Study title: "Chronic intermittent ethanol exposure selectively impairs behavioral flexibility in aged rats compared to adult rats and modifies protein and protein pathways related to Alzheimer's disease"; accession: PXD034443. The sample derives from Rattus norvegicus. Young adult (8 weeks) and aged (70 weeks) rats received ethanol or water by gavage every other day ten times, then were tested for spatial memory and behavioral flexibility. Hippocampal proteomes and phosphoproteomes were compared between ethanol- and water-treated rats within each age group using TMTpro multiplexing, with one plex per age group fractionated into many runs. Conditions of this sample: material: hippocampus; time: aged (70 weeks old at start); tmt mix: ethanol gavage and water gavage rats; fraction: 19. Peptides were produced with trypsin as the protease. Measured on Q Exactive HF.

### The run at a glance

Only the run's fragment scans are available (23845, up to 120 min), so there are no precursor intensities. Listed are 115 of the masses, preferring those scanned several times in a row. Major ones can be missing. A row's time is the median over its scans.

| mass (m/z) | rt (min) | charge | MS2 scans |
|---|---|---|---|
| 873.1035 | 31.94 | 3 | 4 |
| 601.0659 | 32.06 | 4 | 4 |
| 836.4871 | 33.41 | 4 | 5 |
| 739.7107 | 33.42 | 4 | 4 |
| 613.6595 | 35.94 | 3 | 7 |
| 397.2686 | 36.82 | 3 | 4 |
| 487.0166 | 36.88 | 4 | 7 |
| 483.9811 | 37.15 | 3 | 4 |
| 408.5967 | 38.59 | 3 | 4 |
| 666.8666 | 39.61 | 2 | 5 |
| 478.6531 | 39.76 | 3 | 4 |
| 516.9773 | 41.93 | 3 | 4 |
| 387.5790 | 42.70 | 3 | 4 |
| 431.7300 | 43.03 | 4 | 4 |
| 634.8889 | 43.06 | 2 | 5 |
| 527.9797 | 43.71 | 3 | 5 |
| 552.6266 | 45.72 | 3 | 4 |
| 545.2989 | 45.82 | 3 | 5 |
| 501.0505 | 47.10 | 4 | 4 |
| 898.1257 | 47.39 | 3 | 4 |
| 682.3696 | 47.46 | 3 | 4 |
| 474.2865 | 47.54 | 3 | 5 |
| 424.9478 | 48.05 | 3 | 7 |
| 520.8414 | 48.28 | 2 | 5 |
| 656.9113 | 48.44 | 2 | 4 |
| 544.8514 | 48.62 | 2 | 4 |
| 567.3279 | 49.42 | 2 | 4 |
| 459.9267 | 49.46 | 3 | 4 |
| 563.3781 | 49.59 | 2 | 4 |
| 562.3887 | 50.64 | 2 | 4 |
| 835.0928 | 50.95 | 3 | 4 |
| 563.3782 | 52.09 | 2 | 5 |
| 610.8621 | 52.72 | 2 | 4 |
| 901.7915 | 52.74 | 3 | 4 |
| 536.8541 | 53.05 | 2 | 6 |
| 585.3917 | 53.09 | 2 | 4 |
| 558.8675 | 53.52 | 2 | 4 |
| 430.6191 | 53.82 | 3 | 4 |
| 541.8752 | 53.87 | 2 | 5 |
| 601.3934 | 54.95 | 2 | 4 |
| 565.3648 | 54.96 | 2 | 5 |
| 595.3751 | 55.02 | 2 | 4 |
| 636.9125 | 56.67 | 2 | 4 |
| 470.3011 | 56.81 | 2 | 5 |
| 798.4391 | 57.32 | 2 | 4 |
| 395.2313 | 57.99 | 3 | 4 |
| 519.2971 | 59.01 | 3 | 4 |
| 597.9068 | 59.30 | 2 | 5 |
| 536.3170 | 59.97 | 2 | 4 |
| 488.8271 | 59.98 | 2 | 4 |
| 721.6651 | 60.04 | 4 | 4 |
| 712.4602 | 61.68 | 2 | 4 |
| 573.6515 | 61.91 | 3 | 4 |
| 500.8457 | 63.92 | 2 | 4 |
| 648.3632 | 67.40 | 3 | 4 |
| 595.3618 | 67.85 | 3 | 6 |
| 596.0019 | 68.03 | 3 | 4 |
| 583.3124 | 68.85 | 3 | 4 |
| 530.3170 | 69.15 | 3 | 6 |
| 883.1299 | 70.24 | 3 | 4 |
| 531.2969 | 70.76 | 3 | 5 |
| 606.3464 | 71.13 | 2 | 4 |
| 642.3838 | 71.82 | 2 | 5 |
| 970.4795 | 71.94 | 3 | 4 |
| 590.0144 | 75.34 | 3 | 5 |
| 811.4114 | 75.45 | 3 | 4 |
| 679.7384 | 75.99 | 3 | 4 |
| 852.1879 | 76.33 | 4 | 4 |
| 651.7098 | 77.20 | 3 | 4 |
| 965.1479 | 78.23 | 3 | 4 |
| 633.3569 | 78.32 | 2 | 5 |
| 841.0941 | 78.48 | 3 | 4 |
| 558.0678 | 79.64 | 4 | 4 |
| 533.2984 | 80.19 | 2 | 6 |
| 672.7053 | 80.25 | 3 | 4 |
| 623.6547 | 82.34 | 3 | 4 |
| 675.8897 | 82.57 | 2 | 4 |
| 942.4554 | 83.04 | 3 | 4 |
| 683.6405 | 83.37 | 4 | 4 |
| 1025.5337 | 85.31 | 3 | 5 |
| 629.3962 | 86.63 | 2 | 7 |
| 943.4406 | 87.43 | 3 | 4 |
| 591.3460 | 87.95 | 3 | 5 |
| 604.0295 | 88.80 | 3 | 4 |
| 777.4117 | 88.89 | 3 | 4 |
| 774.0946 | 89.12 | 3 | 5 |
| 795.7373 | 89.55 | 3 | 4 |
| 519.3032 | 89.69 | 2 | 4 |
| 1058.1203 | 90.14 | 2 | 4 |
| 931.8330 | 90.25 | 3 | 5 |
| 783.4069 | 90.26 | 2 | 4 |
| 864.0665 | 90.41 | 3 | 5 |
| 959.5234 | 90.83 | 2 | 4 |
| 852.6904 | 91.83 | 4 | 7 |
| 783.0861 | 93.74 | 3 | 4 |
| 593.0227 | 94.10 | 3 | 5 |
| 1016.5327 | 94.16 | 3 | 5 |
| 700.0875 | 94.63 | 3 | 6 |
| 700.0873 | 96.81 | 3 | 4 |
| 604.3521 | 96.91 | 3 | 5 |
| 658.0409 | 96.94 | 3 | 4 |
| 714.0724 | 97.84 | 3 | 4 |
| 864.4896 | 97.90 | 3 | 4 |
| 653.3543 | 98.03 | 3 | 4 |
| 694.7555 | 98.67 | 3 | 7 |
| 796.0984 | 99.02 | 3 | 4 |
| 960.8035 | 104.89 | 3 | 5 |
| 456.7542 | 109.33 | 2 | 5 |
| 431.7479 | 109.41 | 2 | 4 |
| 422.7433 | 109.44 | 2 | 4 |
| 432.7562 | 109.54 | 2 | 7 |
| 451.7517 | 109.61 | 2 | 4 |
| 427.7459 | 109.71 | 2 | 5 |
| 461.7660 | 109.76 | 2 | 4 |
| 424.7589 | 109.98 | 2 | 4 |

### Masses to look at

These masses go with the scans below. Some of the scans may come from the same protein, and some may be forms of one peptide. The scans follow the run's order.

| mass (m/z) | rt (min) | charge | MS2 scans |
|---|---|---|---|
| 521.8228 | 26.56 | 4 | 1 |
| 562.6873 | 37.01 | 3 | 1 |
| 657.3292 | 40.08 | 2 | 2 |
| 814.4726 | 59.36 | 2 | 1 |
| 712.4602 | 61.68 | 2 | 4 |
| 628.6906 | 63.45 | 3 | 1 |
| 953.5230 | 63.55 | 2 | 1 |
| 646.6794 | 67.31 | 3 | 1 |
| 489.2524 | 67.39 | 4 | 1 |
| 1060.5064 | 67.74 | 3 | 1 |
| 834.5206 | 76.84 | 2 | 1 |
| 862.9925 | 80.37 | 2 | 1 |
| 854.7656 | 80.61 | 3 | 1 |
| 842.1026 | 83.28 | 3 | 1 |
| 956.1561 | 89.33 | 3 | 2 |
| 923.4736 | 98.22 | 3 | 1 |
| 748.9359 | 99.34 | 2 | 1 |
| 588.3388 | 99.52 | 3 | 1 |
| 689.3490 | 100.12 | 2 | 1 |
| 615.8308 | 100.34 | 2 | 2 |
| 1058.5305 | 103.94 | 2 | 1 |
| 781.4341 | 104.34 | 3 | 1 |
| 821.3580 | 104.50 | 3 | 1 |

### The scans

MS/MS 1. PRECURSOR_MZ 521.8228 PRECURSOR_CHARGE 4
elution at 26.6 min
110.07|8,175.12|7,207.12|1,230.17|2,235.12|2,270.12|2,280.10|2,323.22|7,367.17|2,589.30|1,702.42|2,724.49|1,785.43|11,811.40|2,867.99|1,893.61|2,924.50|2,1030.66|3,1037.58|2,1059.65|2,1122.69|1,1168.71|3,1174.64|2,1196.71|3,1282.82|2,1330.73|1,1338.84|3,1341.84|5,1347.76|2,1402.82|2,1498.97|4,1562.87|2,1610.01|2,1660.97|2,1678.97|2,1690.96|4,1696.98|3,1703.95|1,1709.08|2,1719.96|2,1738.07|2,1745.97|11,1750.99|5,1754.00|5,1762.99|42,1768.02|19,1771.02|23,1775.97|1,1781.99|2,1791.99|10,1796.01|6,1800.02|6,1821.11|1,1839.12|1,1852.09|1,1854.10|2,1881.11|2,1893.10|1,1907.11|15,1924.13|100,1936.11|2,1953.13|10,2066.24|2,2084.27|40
Annotated peaks:
175.12,y1 +R
589.30,y5
785.43,y7 +PV
1347.76,y12
893.61,b3 +(tmtpro)-K(tmtpro)GV
1030.66,b4 +H
1610.01,b9
1738.07,b10 +Q
1839.12,b11 +T
924.50,y8-NH3
1037.58,y9-NH3
1174.64,y10-NH3
1330.73,y12-NH3
1282.82,b6-NH3
1821.11,b11-H2O
2084.27,parent
110.07,imm H
Rank 1: (tmtpro)-K(tmtpro)GVHLRPVNQTAR
How sure: 0.90
Protein: Shootin-1 (Shtn1, A0MZ67)

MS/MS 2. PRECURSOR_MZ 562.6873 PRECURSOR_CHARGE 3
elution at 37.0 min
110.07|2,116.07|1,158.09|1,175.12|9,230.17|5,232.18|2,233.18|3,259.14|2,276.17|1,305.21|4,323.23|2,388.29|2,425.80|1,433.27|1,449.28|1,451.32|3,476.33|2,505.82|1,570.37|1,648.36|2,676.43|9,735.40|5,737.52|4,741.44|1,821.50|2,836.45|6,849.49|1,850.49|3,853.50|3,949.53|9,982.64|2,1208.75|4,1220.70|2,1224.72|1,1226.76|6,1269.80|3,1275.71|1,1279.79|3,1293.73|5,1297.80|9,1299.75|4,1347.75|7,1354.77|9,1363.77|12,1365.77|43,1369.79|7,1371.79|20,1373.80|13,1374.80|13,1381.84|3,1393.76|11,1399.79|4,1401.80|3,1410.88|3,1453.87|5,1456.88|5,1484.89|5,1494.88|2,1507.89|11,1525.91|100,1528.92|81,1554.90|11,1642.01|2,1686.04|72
Annotated peaks:
175.12,y1 +R
276.17,y2 +T
648.36,y6
735.40,y7 +S
836.45,y8 +T
949.53,y9 +L
737.52,b1 +(tmtpro)-K(tmtpro)
425.80,b2++ +L
476.33,b3++ +T
570.37,b5++ +ST
1226.76,b6 +S
1297.80,b7 +A
1410.88,b8 +I
158.09,y1-NH3
259.14,y2-NH3
1208.75,b6-H2O
1279.79,b7-H2O
1269.80,a7
1686.04,parent
305.21,cleaved tag
Rank 1: (tmtpro)-K(tmtpro)LTSTSAITR
How sure: 0.90
Protein: Phosphofurin acidic cluster sorting protein 1 (Pacs1, O88588)

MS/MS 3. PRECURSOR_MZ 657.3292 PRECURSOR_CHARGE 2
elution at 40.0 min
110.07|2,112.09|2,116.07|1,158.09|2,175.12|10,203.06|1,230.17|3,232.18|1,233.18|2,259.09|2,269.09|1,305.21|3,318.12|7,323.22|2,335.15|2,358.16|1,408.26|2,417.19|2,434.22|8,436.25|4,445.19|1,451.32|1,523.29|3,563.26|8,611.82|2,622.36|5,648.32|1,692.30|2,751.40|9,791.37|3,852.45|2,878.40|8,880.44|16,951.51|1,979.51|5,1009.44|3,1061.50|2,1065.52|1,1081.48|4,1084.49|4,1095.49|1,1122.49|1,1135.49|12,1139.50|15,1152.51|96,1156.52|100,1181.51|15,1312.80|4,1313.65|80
Annotated peaks:
175.12,y1 +R
335.15,y2 +C(cam)
434.22,y3 +V
563.26,y4 +E
692.30,y5 +E
791.37,y6 +V
878.40,y7 +S
436.25,b1 +(tmtpro)-M
523.29,b2 +S
622.36,b3 +V
751.40,b4 +E
880.44,b5 +E
979.51,b6 +V
158.09,y1-NH3
318.12,y2-NH3
417.19,y3-NH3
408.26,a1
852.45,a5
951.51,a6
648.32,parent-H2O++
1313.65,parent
358.16,int(VEE)
445.19,int(SVEE)
112.09,imm R-NH3
305.21,cleaved tag
Rank 1: (tmtpro)-MSVEEVC(cam)R
How sure: 0.99
Protein: Sodium/potassium-transporting ATPase subunit alpha-3 (Atp1a3, P06687)

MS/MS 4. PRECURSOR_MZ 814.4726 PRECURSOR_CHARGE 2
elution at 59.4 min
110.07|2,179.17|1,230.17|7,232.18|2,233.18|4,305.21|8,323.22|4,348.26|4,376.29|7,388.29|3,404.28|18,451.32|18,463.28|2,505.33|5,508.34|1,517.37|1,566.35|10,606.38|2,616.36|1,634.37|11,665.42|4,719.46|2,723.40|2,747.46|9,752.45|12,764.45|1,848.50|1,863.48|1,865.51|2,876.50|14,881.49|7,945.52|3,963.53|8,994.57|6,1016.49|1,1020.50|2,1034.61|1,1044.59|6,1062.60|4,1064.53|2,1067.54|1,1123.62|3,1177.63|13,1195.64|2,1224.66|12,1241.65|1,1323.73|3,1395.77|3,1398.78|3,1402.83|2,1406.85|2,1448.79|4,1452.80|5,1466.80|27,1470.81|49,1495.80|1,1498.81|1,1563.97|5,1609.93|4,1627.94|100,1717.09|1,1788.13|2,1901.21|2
Annotated peaks:
451.32,y1 +K(tmtpro)
566.35,y2 +D
665.42,y3 +V
752.45,y4 +S
881.49,y5 +E
994.57,y6 +L
1123.62,y7 +E
1224.66,y8 +T
404.28,b1 +(tmtpro)-V
505.33,b2 +T
634.37,b3 +E
747.46,b4 +L
876.50,b5 +E
963.53,b6 +S
1062.60,b7 +V
1177.63,b8 +D
863.48,y5-H2O
616.36,b3-H2O
945.52,b6-H2O
1044.59,b7-H2O
376.29,a1
606.38,a3
719.46,a4
848.50,a5
1034.61,a7
1627.94,parent
305.21,cleaved tag
Rank 1: (tmtpro)-VTELESVDK(tmtpro)
How sure: 0.99
Protein: TNF receptor-associated factor (Traf3, A0A0G2K7X2)

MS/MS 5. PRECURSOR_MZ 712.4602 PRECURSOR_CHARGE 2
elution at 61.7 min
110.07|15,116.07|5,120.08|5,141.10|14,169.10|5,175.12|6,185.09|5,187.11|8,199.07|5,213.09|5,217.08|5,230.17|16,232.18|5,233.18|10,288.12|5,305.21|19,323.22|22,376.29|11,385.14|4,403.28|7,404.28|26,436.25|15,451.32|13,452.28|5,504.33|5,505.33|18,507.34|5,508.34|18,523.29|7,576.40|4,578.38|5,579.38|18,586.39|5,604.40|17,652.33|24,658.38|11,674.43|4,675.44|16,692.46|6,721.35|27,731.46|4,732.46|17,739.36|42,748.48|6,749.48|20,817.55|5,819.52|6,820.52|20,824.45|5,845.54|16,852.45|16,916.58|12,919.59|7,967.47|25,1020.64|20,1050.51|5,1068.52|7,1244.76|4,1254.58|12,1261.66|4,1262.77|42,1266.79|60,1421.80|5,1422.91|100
Annotated peaks:
451.32,y1 +K(tmtpro)
508.34,y2 +G
579.38,y3 +A
692.46,y4 +L
749.48,y5 +G
820.52,y6 +A
919.59,y7 +V
1020.64,y8 +T
404.28,b1 +(tmtpro)-V
505.33,b2 +T
604.40,b3 +V
675.44,b4 +A
732.46,b5 +G
845.54,b6 +L
916.58,b7 +A
586.39,b3-H2O
376.29,a1
576.40,a3
817.55,a6
305.21,cleaved tag
Rank 1: (tmtpro)-VTVAGLAGK(tmtpro)
How sure: 0.99
Protein: Parkinson disease protein 7 homolog (Park7, O88767)

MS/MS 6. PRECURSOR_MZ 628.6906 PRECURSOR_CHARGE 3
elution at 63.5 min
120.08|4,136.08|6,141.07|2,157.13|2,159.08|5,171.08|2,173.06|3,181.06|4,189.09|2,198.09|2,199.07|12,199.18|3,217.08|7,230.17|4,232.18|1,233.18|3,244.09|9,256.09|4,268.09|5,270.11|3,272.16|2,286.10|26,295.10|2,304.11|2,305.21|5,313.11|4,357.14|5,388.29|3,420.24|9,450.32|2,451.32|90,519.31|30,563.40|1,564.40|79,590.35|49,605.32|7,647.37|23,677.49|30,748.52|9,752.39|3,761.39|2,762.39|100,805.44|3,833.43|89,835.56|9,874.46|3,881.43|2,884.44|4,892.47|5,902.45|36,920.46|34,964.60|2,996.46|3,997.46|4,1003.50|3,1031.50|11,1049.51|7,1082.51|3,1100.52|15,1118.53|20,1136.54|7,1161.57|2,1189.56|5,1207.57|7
Annotated peaks:
451.32,y1 +K(tmtpro)
564.40,y2 +L
677.49,y3 +L
748.52,y4 +A
835.56,y5 +S
964.60,y6 +E
420.24,b1 +(tmtpro)-D
519.31,b2 +V
590.35,b3 +A
647.37,b4 +G
762.39,b5 +D
833.43,b6 +A
920.46,b7 +S
1049.51,b8 +E
1136.54,b9 +S
1207.57,b10 +A
902.45,b7-H2O
1031.50,b8-H2O
1118.53,b9-H2O
1189.56,b10-H2O
805.44,a6
892.47,a7
141.07,int(AS-H2O)
159.08,int(AS)
173.06,int(GD)
189.09,int(SE-CO)
199.07,int(SE-H2O)
217.08,int(SE)
244.09,int(AGD)
272.16,int(SAL)
286.10,int(SES-H2O)
304.11,int(SES)
305.21,cleaved tag
Rank 1: (tmtpro)-DVAGDASESALLK(tmtpro)
How sure: 0.99
Protein: Sodium/potassium-transporting ATPase subunit alpha-3 (Atp1a3, P06687)
Likely also present: (tmtpro)-GNEFEDYC(cam)LK(tmtpro) (3+), giving b3 605.32, b4 752.39, b5 881.43, b6 996.46

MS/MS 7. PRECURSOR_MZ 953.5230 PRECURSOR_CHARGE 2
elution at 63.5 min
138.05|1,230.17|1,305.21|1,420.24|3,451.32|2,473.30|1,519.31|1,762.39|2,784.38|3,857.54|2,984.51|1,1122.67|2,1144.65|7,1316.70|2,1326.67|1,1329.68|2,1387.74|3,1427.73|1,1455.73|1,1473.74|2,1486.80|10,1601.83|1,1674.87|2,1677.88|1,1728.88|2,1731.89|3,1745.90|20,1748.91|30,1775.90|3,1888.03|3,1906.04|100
Annotated peaks:
451.32,y1 +K(tmtpro)
1144.65,y8
1316.70,y10 +GD
1387.74,y11 +A
1486.80,y12 +V
420.24,b1 +(tmtpro)-D
519.31,b2 +V
762.39,b5 +AGD
1455.73,b12
1427.73,a12
1906.04,parent
305.21,cleaved tag
Rank 1: (tmtpro)-DVAGDASESALLK(tmtpro) plus a sodium ion in place of a proton (+21.982 Da), site not determined
How sure: 0.40
Protein: Sodium/potassium-transporting ATPase subunit alpha-3 (Atp1a3, P06687), if the peptide is right

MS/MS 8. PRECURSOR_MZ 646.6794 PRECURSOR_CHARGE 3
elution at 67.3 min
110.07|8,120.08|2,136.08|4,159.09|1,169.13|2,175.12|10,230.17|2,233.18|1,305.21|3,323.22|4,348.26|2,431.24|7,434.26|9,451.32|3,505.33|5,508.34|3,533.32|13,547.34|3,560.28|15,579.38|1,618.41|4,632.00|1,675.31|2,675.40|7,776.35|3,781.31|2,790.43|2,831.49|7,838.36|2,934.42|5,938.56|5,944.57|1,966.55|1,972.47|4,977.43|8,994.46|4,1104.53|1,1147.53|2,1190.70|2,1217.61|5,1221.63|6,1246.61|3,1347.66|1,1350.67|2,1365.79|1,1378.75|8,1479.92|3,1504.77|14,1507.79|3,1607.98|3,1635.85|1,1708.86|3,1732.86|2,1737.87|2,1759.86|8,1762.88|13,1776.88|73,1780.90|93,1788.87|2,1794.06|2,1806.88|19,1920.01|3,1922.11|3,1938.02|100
Annotated peaks: none made
Rank 1: not identified

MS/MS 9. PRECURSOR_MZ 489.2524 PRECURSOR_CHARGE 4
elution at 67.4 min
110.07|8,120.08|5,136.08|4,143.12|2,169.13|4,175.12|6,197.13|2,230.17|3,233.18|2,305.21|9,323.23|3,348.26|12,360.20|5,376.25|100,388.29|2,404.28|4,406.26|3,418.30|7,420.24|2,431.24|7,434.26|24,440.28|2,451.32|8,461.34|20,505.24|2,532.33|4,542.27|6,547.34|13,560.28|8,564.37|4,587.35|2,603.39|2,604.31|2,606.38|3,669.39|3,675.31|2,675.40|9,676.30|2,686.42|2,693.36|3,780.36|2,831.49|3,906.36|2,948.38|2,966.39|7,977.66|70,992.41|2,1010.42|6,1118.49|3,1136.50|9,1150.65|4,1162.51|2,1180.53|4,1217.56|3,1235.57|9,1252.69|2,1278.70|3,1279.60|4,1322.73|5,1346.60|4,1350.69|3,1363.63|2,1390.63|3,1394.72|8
Annotated peaks:
175.12,y1 +R
360.20,y3 +GQ
431.24,y4 +A
560.28,y5 +E
1010.42,y9
1180.53,y11 +GI
1279.60,y12 +V
434.26,b1 +(tmtpro)-E
547.34,b2 +L
675.40,b3 +Q
831.49,b5 +VG
1394.72,b10
542.27,y5-H2O
992.41,y9-H2O
1162.51,y11-H2O
1390.63,y13-NH3
406.26,a1
305.21,cleaved tag
Rank 1: (tmtpro)-ELQVGIPVTDEAGQR with a calcium ion in place of two protons (+37.947 Da); the site is not settled
How sure: 0.90
Protein: Sideroflexin-3 (Sfxn3, Q9JHY2)

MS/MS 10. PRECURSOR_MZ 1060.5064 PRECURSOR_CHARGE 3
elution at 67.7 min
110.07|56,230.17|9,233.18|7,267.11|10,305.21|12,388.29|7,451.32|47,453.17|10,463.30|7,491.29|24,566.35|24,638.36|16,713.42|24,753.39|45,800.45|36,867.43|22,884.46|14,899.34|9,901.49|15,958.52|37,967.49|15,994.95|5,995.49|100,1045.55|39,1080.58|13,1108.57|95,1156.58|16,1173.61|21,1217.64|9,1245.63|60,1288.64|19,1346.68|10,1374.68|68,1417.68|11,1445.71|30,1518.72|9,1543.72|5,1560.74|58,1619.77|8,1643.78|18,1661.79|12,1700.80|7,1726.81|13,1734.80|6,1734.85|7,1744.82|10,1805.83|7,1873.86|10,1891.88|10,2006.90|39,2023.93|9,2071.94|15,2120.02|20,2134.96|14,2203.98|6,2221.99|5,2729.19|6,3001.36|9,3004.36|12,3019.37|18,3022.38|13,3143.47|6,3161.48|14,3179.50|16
Annotated peaks:
451.32,y1 +K(tmtpro)
566.35,y2 +D
713.42,y3 +F
800.45,y4 +S
901.49,y5 +T
958.52,y6 +G
1045.55,y7 +S
1173.61,y8 +Q
1288.64,y9 +D
1417.68,y10 +E
1518.72,y11 +T
1619.77,y12 +T
1734.80,y13 +D
1805.83,y14 +A
2071.94,y16 +HE
491.29,b1 +(tmtpro)-W
638.36,b2 +F
753.39,b3 +D
867.43,b4 +N
995.49,b5 +Q
1108.57,b6 +I
1245.63,b7 +H
1374.68,b8 +E
1445.71,b9 +A
1560.74,b10 +D
1661.79,b11 +T
1891.88,b13 +TE
2006.90,b14 +D
2134.96,b15 +Q
2221.99,b16 +S
2729.19,b21
1156.58,y8-NH3
1543.72,b10-NH3
1643.78,b11-H2O
1744.82,b12-H2O
1873.86,b13-H2O
994.95,b14-H2O++
2203.98,b16-H2O
463.30,a1
967.49,a5
1080.58,a6
1217.64,a7
1346.68,a8
3179.50,parent
267.11,int(HE)
453.17,int(HEAD)
110.07,imm H
305.21,cleaved tag
Rank 1: (tmtpro)-WFDNQIHEADTTEDQSGTSFDK(tmtpro)
How sure: 0.99
Protein: Sodium/potassium-transporting ATPase subunit alpha-3 (Atp1a3, P06687)

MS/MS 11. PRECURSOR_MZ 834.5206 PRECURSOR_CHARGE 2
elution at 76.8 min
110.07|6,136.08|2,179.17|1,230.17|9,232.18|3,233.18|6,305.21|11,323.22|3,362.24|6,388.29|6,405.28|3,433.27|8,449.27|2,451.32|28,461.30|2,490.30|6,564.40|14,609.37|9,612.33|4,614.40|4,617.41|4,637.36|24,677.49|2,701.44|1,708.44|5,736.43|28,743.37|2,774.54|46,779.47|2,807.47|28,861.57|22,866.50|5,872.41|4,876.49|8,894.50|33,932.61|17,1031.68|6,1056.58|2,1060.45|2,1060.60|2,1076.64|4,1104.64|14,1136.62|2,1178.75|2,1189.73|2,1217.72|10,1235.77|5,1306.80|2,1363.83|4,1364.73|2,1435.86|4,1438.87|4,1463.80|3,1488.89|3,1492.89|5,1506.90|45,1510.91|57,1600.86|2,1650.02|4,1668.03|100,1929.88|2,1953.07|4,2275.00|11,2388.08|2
Annotated peaks:
451.32,y1 +K(tmtpro)
564.40,y2 +L
677.49,y3 +L
774.54,y4 +P
861.57,y5 +S
932.61,y6 +A
1031.68,y7 +V
1178.75,y8 +F
1235.77,y9 +G
1306.80,y10 +A
362.24,b1 +(tmtpro)-G
433.27,b2 +A
490.30,b3 +G
637.36,b4 +F
736.43,b5 +V
807.47,b6 +A
894.50,b7 +S
1104.64,b9 +PL
1217.72,b10 +L
876.49,b7-H2O
405.28,a2
609.37,a4
708.44,a5
779.47,a6
866.50,a7
1076.64,a9
1189.73,a10
1668.03,parent
305.21,cleaved tag
Rank 1: (tmtpro)-GAGFVASPLLK(tmtpro)
How sure: 0.99
Protein: Arylsulfatase B (Arsb, P50430)

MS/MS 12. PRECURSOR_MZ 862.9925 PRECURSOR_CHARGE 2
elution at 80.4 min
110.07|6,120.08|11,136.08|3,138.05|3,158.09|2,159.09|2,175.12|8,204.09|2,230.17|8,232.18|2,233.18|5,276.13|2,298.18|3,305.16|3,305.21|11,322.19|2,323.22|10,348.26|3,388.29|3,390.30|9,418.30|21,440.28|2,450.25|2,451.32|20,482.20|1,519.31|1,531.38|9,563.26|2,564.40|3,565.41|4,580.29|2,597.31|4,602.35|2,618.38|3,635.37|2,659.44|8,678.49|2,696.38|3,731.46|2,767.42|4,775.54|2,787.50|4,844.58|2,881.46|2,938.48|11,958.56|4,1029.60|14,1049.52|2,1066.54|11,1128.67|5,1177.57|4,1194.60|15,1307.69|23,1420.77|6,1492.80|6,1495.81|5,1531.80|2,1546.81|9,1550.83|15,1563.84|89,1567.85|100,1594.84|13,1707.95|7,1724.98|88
Annotated peaks:
175.12,y1 +R
322.19,y2 +F
450.25,y3 +Q
597.31,y4 +F
696.38,y5 +V
767.42,y6 +A
881.46,y7 +N
938.48,y8 +G
1066.54,y9 +Q
1194.60,y10 +Q
1307.69,y11 +L
418.30,b1 +(tmtpro)-L
531.38,b2 +L
659.44,b3 +Q
787.50,b4 +Q
958.56,b6 +GN
1029.60,b7 +A
1128.67,b8 +V
158.09,y1-NH3
305.16,y2-NH3
580.29,y4-NH3
1049.52,y9-NH3
1177.57,y10-NH3
390.30,a1
1724.98,parent
120.08,imm F
305.21,cleaved tag
Rank 1: (tmtpro)-LLQQGNAVFQFR
How sure: 0.99
Protein: dolichol kinase (Dolk, D3ZLM6)

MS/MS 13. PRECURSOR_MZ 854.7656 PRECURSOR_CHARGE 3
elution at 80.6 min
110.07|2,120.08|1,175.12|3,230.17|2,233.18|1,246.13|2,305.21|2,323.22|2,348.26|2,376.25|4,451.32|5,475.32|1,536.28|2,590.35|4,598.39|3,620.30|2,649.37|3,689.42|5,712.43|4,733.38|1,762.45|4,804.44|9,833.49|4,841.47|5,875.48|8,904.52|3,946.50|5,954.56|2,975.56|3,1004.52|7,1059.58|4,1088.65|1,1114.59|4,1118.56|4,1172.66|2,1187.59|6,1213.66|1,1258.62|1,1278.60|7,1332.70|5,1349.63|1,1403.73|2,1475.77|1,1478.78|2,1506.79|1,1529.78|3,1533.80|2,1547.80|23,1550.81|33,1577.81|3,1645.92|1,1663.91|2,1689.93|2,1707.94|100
Annotated peaks:
451.32,y1 +K(tmtpro)
598.39,y2 +F
712.43,y3 +N
841.47,y4 +E
954.56,y5 +I
1114.59,y6 +C(cam)
1213.66,y7 +V
475.32,b2 +(tmtpro)-GI
590.35,b3 +D
689.42,b4 +V
804.44,b5 +D
875.48,b6 +A
1004.52,b7 +E
1118.56,b8 +N
1278.60,b9 +C(cam)
1349.63,b10 +A
120.08,imm F
305.21,cleaved tag
Rank 1: (tmtpro)-GIDVDAENC(cam)AVC(cam)IENFK(tmtpro)
How sure: 0.99
Protein: Ring finger protein 149 (Rnf149, D3ZI66)
Likely also present: (tmtpro)-AC(cam)LLAAALGTTGER (2+), giving y1 175.12, b2 536.28, y6 620.30, b3 649.37, y7 733.38, b4 762.45, b5 833.49, b6 904.52, y10 946.50, b7 975.56, y11 1059.58, b8 1088.65, y12 1172.66, y13 1332.70

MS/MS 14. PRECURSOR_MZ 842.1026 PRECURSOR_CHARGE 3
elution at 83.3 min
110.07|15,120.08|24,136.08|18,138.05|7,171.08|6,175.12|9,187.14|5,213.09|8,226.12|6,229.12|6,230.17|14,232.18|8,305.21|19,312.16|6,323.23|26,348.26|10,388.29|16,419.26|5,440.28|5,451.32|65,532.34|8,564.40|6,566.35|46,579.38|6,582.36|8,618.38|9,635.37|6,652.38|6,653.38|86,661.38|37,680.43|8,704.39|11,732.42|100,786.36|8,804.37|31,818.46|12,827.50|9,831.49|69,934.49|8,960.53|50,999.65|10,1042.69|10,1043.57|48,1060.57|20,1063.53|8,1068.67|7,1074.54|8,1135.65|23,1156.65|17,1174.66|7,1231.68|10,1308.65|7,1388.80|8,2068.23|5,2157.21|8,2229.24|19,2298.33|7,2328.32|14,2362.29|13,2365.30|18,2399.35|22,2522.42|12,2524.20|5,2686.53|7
Annotated peaks:
451.32,y1 +K(tmtpro)
566.35,y2 +D
653.38,y3 +S
804.37,y4 +C(triox)
419.26,b1 +(tmtpro)-N
532.34,b2 +L
661.38,b3 +E
732.42,b4 +A
831.49,b5 +V
960.53,b6 +E
1174.66,b8 +TL
1231.68,b9 +G
635.37,y3-H2O
786.36,y4-H2O
1043.57,b7-H2O
1156.65,b8-H2O
229.12,int(VE)
305.21,cleaved tag
Rank 1: (tmtpro)-NLEAVETLGSTSTIC(triox)SDK(tmtpro)
How sure: 0.90
Protein: Sodium/potassium-transporting ATPase subunit alpha-3 (Atp1a3, P06687) (or a close relative)

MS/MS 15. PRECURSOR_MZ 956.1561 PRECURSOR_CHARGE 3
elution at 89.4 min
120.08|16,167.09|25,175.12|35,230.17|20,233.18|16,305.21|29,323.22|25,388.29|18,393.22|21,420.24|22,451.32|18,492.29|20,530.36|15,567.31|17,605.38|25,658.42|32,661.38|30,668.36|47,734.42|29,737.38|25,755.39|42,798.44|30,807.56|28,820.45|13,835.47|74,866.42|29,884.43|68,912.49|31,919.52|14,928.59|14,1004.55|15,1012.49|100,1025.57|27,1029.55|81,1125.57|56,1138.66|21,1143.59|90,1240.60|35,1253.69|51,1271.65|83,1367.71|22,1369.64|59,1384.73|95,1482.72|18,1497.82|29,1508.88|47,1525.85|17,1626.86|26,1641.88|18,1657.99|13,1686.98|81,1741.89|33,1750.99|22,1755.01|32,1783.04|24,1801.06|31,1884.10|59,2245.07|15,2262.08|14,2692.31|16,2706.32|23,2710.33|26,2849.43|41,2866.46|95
Annotated peaks:
175.12,y1 +R
393.22,y3 +FA
492.29,y4 +V
605.38,y5 +I
734.42,y6 +E
835.47,y7 +T
1029.55,y8 +H(cam)
1143.59,y9 +N
1271.65,y10 +Q
1384.73,y11 +L
1497.82,y12 +I
1626.86,y13 +E
1741.89,y14 +D
420.24,b1 +(tmtpro)-D
567.31,b2 +F
668.36,b3 +T
755.39,b4 +S
884.43,b5 +E
1012.49,b6 +Q
1125.57,b7 +I
1240.60,b8 +D
1369.64,b9 +E
1482.72,b10 +I
2262.08,b16
1367.71,y11-NH3
737.38,b4-H2O
866.42,b5-H2O
2245.07,b16-NH3
2866.46,parent
120.08,imm F
305.21,cleaved tag
Rank 1: (tmtpro)-DFTSEQIDEILQNH(cam)TEIVFAR
How sure: 0.90
Protein: Sodium/potassium-transporting ATPase subunit alpha-3 (Atp1a3, P06687)

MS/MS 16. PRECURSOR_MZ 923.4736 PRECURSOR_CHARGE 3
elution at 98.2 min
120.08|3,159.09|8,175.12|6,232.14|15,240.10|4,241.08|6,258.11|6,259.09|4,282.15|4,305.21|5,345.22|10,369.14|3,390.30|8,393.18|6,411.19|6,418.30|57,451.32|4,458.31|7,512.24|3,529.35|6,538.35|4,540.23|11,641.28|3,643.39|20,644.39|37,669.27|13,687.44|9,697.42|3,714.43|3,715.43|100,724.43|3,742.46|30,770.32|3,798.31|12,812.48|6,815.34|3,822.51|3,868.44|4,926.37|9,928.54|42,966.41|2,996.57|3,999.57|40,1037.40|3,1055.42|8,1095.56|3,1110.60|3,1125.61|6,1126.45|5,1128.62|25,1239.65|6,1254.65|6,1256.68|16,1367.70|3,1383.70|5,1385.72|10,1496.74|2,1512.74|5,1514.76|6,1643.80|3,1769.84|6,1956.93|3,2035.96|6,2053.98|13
Annotated peaks:
175.12,y1 +R
232.14,y2 +G
345.22,y3 +L
458.31,y4 +L
529.35,y5 +A
643.39,y6 +N
742.46,y7 +V
928.54,y8 +W
999.57,y9 +A
1128.62,y10 +E
1256.68,y11 +Q
1385.72,y12 +E
1514.76,y13 +E
1643.80,y14 +E
1956.93,y17 +PSE
2053.98,y18 +P
418.30,b1 +(tmtpro)-L
644.39,b3 +PE
715.43,b4 +A
812.48,b5 +P
996.57,b7 +PS
1125.61,b8 +E
1254.65,b9 +E
1383.70,b10 +E
1512.74,b11 +E
1769.84,b13 +QE
1110.60,y10-H2O
1239.65,y11-NH3
1367.70,y12-H2O
1496.74,y13-H2O
2035.96,y18-H2O
697.42,b4-H2O
390.30,a1
687.44,a4
240.10,int(EQ-H2O)
241.08,int(EE-H2O)
258.11,int(EQ)
259.09,int(EE)
282.15,int(PPS)
411.19,int(PPSE)
540.23,int(PPSEE)
669.27,int(PPSEEE)
159.09,imm W
305.21,cleaved tag
Rank 1: (tmtpro)-LPEAPPSEEEEQEAWVNALLGR
How sure: 0.99
Protein: Testis expressed 2 (Tex2, G3V9L1)

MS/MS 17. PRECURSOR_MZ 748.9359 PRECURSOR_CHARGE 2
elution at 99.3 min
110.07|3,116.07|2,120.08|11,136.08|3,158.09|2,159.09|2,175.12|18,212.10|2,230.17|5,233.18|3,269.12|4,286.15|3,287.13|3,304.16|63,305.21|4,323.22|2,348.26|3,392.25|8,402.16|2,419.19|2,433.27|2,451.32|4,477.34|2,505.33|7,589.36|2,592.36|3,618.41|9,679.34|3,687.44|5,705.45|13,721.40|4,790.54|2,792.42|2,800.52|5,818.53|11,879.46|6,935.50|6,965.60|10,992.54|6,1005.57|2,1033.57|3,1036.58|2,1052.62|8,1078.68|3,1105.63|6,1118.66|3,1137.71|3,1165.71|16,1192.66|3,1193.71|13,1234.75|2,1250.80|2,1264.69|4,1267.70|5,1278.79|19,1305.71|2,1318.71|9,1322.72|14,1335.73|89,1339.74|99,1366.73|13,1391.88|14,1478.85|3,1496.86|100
Annotated peaks:
175.12,y1 +R
304.16,y2 +E
419.19,y3 +D
679.34,y5 +FL
792.42,y6 +L
879.46,y7 +S
992.54,y8 +L
1105.63,y9 +L
392.25,b1 +(tmtpro)-S
505.33,b2 +L
618.41,b3 +L
705.45,b4 +S
818.53,b5 +L
965.60,b6 +F
1078.68,b7 +L
1193.71,b8 +D
158.09,y1-NH3
286.15,y2-H2O
287.13,y2-NH3
402.16,y3-NH3
687.44,b4-H2O
800.52,b5-H2O
477.34,a2
790.54,a5
1165.71,a8
1496.86,parent
120.08,imm F
305.21,cleaved tag
Rank 1: (tmtpro)-SLLSLFLDER
How sure: 0.99
Protein: dolichol kinase (Dolk, D3ZLM6)

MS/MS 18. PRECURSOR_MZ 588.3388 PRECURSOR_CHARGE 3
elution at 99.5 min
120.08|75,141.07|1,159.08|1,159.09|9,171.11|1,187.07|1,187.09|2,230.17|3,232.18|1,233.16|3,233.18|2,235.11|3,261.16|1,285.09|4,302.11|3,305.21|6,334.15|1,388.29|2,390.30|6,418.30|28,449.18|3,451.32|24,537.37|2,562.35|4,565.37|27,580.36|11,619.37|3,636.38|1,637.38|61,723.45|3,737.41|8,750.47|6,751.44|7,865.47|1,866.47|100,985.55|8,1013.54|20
Annotated peaks:
451.32,y1 +K(tmtpro)
580.36,y2 +E
637.38,y3 +G
750.47,y4 +L
418.30,b1 +(tmtpro)-I
565.37,b2 +F
751.44,b3 +W
866.47,b4 +D
1013.54,b5 +F
562.35,y2-H2O
619.37,y3-H2O
390.30,a1
537.37,a2
723.45,a3
985.55,a5
159.08,int(GE-CO)
171.11,int(LG)
187.07,int(GE)
233.16,int(FL-CO)
261.16,int(FL)
302.11,int(WD)
334.15,int(FW)
449.18,int(FWD)
120.08,imm F
159.09,imm W
305.21,cleaved tag
Rank 1: (tmtpro)-IFWDFLGEK(tmtpro)
How sure: 0.99
Protein: Testis expressed 2 (Tex2, G3V9L1)

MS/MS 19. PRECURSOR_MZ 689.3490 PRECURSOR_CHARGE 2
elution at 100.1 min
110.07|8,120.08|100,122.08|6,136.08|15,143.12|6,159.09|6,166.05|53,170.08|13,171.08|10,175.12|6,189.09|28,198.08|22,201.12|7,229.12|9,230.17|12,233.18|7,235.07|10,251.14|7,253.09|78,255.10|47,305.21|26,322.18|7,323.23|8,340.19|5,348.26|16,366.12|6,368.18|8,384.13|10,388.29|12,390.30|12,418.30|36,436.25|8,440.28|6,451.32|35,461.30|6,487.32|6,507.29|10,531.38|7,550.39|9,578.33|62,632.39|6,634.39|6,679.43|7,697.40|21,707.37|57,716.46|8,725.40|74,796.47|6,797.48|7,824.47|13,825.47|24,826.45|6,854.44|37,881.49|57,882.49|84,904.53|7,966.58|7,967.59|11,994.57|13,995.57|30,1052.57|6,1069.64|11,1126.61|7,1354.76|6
Annotated peaks:
166.05,y1 +M(ox)
253.09,y2 +S
384.13,y3 +M
418.30,b1 +(tmtpro)-L
578.33,b2 +C(cam)
725.40,b3 +F
824.47,b4 +V
881.49,b5 +G
994.57,b6 +L
189.09,y2-CH4SO
235.07,y2-H2O
366.12,y3-H2O
390.30,a1
697.40,a3
796.47,a4
966.58,a6
120.08,imm F
305.21,cleaved tag
Rank 1: (tmtpro)-LC(cam)FVGLMSM(ox)
How sure: 0.99
Protein: Sodium/potassium-transporting ATPase subunit alpha-3 (Atp1a3, P06687) (or a close relative)

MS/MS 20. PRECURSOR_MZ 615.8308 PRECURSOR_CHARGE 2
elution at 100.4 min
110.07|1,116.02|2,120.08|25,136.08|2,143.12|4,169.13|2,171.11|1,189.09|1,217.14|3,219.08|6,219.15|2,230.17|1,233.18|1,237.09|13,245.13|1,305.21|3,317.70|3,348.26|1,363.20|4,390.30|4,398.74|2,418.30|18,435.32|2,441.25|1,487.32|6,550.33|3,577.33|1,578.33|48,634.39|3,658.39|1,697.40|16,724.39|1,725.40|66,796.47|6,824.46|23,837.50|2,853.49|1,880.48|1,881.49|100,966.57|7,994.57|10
Against scan 19, this peptide measures about 147.04 Da lighter. The peaks in common include that scan's b1, b2, b3, b4, b5 and b6. Shifted by that mass: that scan's y3 to 237.09 (y2 here).
Annotated peaks:
237.09,y2 +MS
418.30,b1 +(tmtpro)-L
578.33,b2 +C(cam)
725.40,b3 +F
824.46,b4 +V
881.49,b5 +G
994.57,b6 +L
219.08,y2-H2O
390.30,a1
550.33,a2
697.40,a3
796.47,a4
853.49,a5
966.57,a6
143.12,int(GL-CO)
171.11,int(GL)
217.14,int(LM-CO)
245.13,int(LM)
120.08,imm F
305.21,cleaved tag
Rank 1: (tmtpro)-LC(cam)FVGLMS
How sure: 0.99
Protein: Sodium/potassium-transporting ATPase subunit alpha-3 (Atp1a3, P06687) (or a close relative)

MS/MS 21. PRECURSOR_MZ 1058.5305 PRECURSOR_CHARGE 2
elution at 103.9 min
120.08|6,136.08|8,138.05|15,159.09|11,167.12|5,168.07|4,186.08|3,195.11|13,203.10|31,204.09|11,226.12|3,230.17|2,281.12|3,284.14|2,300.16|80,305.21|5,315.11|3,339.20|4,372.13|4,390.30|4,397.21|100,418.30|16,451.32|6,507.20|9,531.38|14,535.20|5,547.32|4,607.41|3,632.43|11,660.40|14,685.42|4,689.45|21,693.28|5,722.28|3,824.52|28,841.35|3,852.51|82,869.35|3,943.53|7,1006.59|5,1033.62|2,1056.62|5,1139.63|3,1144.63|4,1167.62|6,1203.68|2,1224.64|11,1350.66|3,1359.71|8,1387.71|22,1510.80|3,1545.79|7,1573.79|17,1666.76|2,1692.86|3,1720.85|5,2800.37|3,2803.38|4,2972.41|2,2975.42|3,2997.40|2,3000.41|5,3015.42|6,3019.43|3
Annotated peaks:
203.10,y2 +PS
300.16,y3 +P
397.21,y4 +P
418.30,b1 +(tmtpro)-L
531.38,b2 +L
632.43,b3 +T
689.45,b4 +G
852.51,b5 +Y
1006.59,b7 +PG
390.30,a1
824.52,a5
167.12,int(PP-CO)
195.11,int(PP)
315.11,int(PGC(cam))
372.13,int(PGC(cam)G)
535.20,int(PGC(cam)GY)
120.08,imm F
136.08,imm Y
159.09,imm W
305.21,cleaved tag
Rank 1: (tmtpro)-LLTGYPGC(cam)GYWFPPPS
How sure: 0.99
Protein: Arylsulfatase B (Arsb, P50430)

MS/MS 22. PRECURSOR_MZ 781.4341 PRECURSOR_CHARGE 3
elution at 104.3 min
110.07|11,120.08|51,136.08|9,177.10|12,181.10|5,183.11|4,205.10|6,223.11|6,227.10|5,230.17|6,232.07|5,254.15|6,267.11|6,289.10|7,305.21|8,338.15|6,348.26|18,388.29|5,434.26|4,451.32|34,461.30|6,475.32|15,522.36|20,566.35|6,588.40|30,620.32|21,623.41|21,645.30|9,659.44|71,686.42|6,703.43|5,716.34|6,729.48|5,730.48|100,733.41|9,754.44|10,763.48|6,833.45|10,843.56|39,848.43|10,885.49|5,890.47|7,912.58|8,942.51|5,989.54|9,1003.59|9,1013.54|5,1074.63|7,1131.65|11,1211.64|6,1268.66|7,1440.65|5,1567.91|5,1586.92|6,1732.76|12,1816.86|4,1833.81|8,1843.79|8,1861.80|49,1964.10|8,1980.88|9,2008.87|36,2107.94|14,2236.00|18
Annotated peaks:
223.11,y2 +FG
645.30,y6
716.34,y7 +A
942.51,y9 +LL
1013.54,y10 +A
1211.64,y12 +PT
1268.66,y13 +G
475.32,b2 +(tmtpro)-GL
588.40,b3 +I
659.44,b4 +A
730.48,b5 +A
843.56,b6 +I
1003.59,b7 +C(cam)
1074.63,b8 +A
1131.65,b9 +G
1964.10,b17
205.10,y2-H2O
232.07,int(C(cam)A)
267.11,int(HE)
289.10,int(C(cam)AG)
338.15,int(AHE)
110.07,imm H
120.08,imm F
305.21,cleaved tag
Rank 1: (tmtpro)-GLIAAIC(cam)AGPTALLAHEVGFG
How sure: 0.99
Protein: Parkinson disease protein 7 homolog (Park7, O88767)

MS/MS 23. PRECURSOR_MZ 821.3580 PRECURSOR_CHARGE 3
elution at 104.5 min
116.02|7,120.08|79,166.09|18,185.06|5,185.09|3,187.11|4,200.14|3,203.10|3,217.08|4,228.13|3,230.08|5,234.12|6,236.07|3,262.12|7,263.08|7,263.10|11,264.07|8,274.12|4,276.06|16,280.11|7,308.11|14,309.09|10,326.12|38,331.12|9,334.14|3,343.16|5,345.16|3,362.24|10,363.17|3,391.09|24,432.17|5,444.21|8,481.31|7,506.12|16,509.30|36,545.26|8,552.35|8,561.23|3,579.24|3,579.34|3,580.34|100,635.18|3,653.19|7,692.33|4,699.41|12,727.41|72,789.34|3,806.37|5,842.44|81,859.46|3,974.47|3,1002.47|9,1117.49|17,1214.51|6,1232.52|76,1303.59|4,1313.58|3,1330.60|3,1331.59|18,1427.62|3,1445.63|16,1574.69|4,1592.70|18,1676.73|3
Annotated peaks:
166.09,y1 +F
326.12,y2 +C(cam)
362.24,b1 +(tmtpro)-G
509.30,b2 +F
580.34,b3 +A
727.41,b4 +F
842.44,b5 +D
1002.47,b6 +C(cam)
1117.49,b7 +D
1232.52,b8 +D
1331.59,b9 +V
1445.63,b10 +N
1592.70,b11 +F
308.11,y2-H2O
1214.51,b8-H2O
1313.58,b9-H2O
1427.62,b10-H2O
1574.69,b11-H2O
1676.73,b12-NH3
481.31,a2
552.35,a3
699.41,a4
974.47,a6
1303.59,a9
185.09,int(TT-H2O)
200.14,int(NL-CO)
203.10,int(TT)
217.08,int(TD)
228.13,int(NL)
230.08,int(DN)
234.12,int(NF-CO)
262.12,int(NF)
263.10,int(FD)
274.12,int(LC(cam))
276.06,int(DC(cam))
331.12,int(TDN)
334.14,int(AFD)
343.16,int(DNL)
345.16,int(NFT-H2O)
363.17,int(NFT)
391.09,int(DC(cam)D)
432.17,int(TTDN)
444.21,int(TDNL)
506.12,int(DC(cam)DD)
120.08,imm F
Rank 1: (tmtpro)-GFAFDC(cam)DDVNFTTDNLC(cam)F
How sure: 0.99
Protein: Sodium/potassium-transporting ATPase subunit alpha-3 (Atp1a3, P06687)

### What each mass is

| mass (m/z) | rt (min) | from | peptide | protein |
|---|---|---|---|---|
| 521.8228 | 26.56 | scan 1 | (tmtpro)-K(tmtpro)GVHLRPVNQTAR | Shtn1 |
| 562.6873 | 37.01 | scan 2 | (tmtpro)-K(tmtpro)LTSTSAITR | Pacs1 |
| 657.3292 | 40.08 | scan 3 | (tmtpro)-MSVEEVC(cam)R | Atp1a3 |
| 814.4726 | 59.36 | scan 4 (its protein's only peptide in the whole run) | (tmtpro)-VTELESVDK(tmtpro) | Traf3 (rests on one peptide) |
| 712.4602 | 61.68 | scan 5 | (tmtpro)-VTVAGLAGK(tmtpro) | Park7 |
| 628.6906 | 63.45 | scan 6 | (tmtpro)-DVAGDASESALLK(tmtpro) | Atp1a3 |
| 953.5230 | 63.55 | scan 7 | (tmtpro)-DVAGDASESALLK(tmtpro) with a sodium ion in place of a proton (+21.982 Da); the site is not settled (only a guess) | Atp1a3, if the peptide is right |
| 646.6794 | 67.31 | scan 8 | unlabelled | - |
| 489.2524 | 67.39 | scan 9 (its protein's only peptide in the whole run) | (tmtpro)-ELQVGIPVTDEAGQR and a calcium ion in place of two protons (+37.947 Da), position not fixed by the fragments | Sfxn3 (rests on one peptide) |
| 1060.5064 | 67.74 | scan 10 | (tmtpro)-WFDNQIHEADTTEDQSGTSFDK(tmtpro) | Atp1a3 |
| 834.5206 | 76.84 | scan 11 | (tmtpro)-GAGFVASPLLK(tmtpro) | Arsb |
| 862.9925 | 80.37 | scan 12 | (tmtpro)-LLQQGNAVFQFR | Dolk |
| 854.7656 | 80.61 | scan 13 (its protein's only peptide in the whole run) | (tmtpro)-GIDVDAENC(cam)AVC(cam)IENFK(tmtpro) | Rnf149 (rests on one peptide) |
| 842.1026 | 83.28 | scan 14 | (tmtpro)-NLEAVETLGSTSTIC(triox)SDK(tmtpro) | Atp1a3 (or a close relative) |
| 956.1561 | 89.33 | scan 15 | (tmtpro)-DFTSEQIDEILQNH(cam)TEIVFAR | Atp1a3 |
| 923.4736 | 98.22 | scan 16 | (tmtpro)-LPEAPPSEEEEQEAWVNALLGR | Tex2 |
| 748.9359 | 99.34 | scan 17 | (tmtpro)-SLLSLFLDER | Dolk |
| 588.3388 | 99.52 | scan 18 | (tmtpro)-IFWDFLGEK(tmtpro) | Tex2 |
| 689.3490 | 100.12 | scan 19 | (tmtpro)-LC(cam)FVGLMSM(ox) | Atp1a3 (or a close relative) |
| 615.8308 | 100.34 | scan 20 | (tmtpro)-LC(cam)FVGLMS | Atp1a3 (or a close relative) |
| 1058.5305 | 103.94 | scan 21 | (tmtpro)-LLTGYPGC(cam)GYWFPPPS | Arsb |
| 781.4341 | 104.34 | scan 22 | (tmtpro)-GLIAAIC(cam)AGPTALLAHEVGFG | Park7 |
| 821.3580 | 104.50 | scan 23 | (tmtpro)-GFAFDC(cam)DDVNFTTDNLC(cam)F | Atp1a3 |

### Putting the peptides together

- Scans 3, 6, 10, 14, 15, 19, 20 and 23: 8 peptides of Sodium/potassium-transporting ATPase subunit alpha-3 (Atp1a3, P06687). These scans cover residues 36-43, 350-367, 382-403, 436-448, 558-581 and 662-682 of its 1013 residues. 3 of the peptides could also come from a close relative. Scan 7 may belong here too.
- Scans 5 and 22: 2 peptides of Parkinson disease protein 7 homolog (Park7, O88767). These scans cover residues 33-41 and 100-120 of its 189 residues.
- Scans 11 and 21: 2 peptides of Arylsulfatase B (Arsb, P50430). These scans cover residues 323-333 and 435-450 of its 528 residues.
- Scans 12 and 17: 2 peptides of dolichol kinase (Dolk, D3ZLM6). These scans cover residues 63-74 and 388-397 of its 536 residues.
- Scans 16 and 18: 2 peptides of Testis expressed 2 (Tex2, G3V9L1). These scans cover residues 806-836 of its 1122 residues.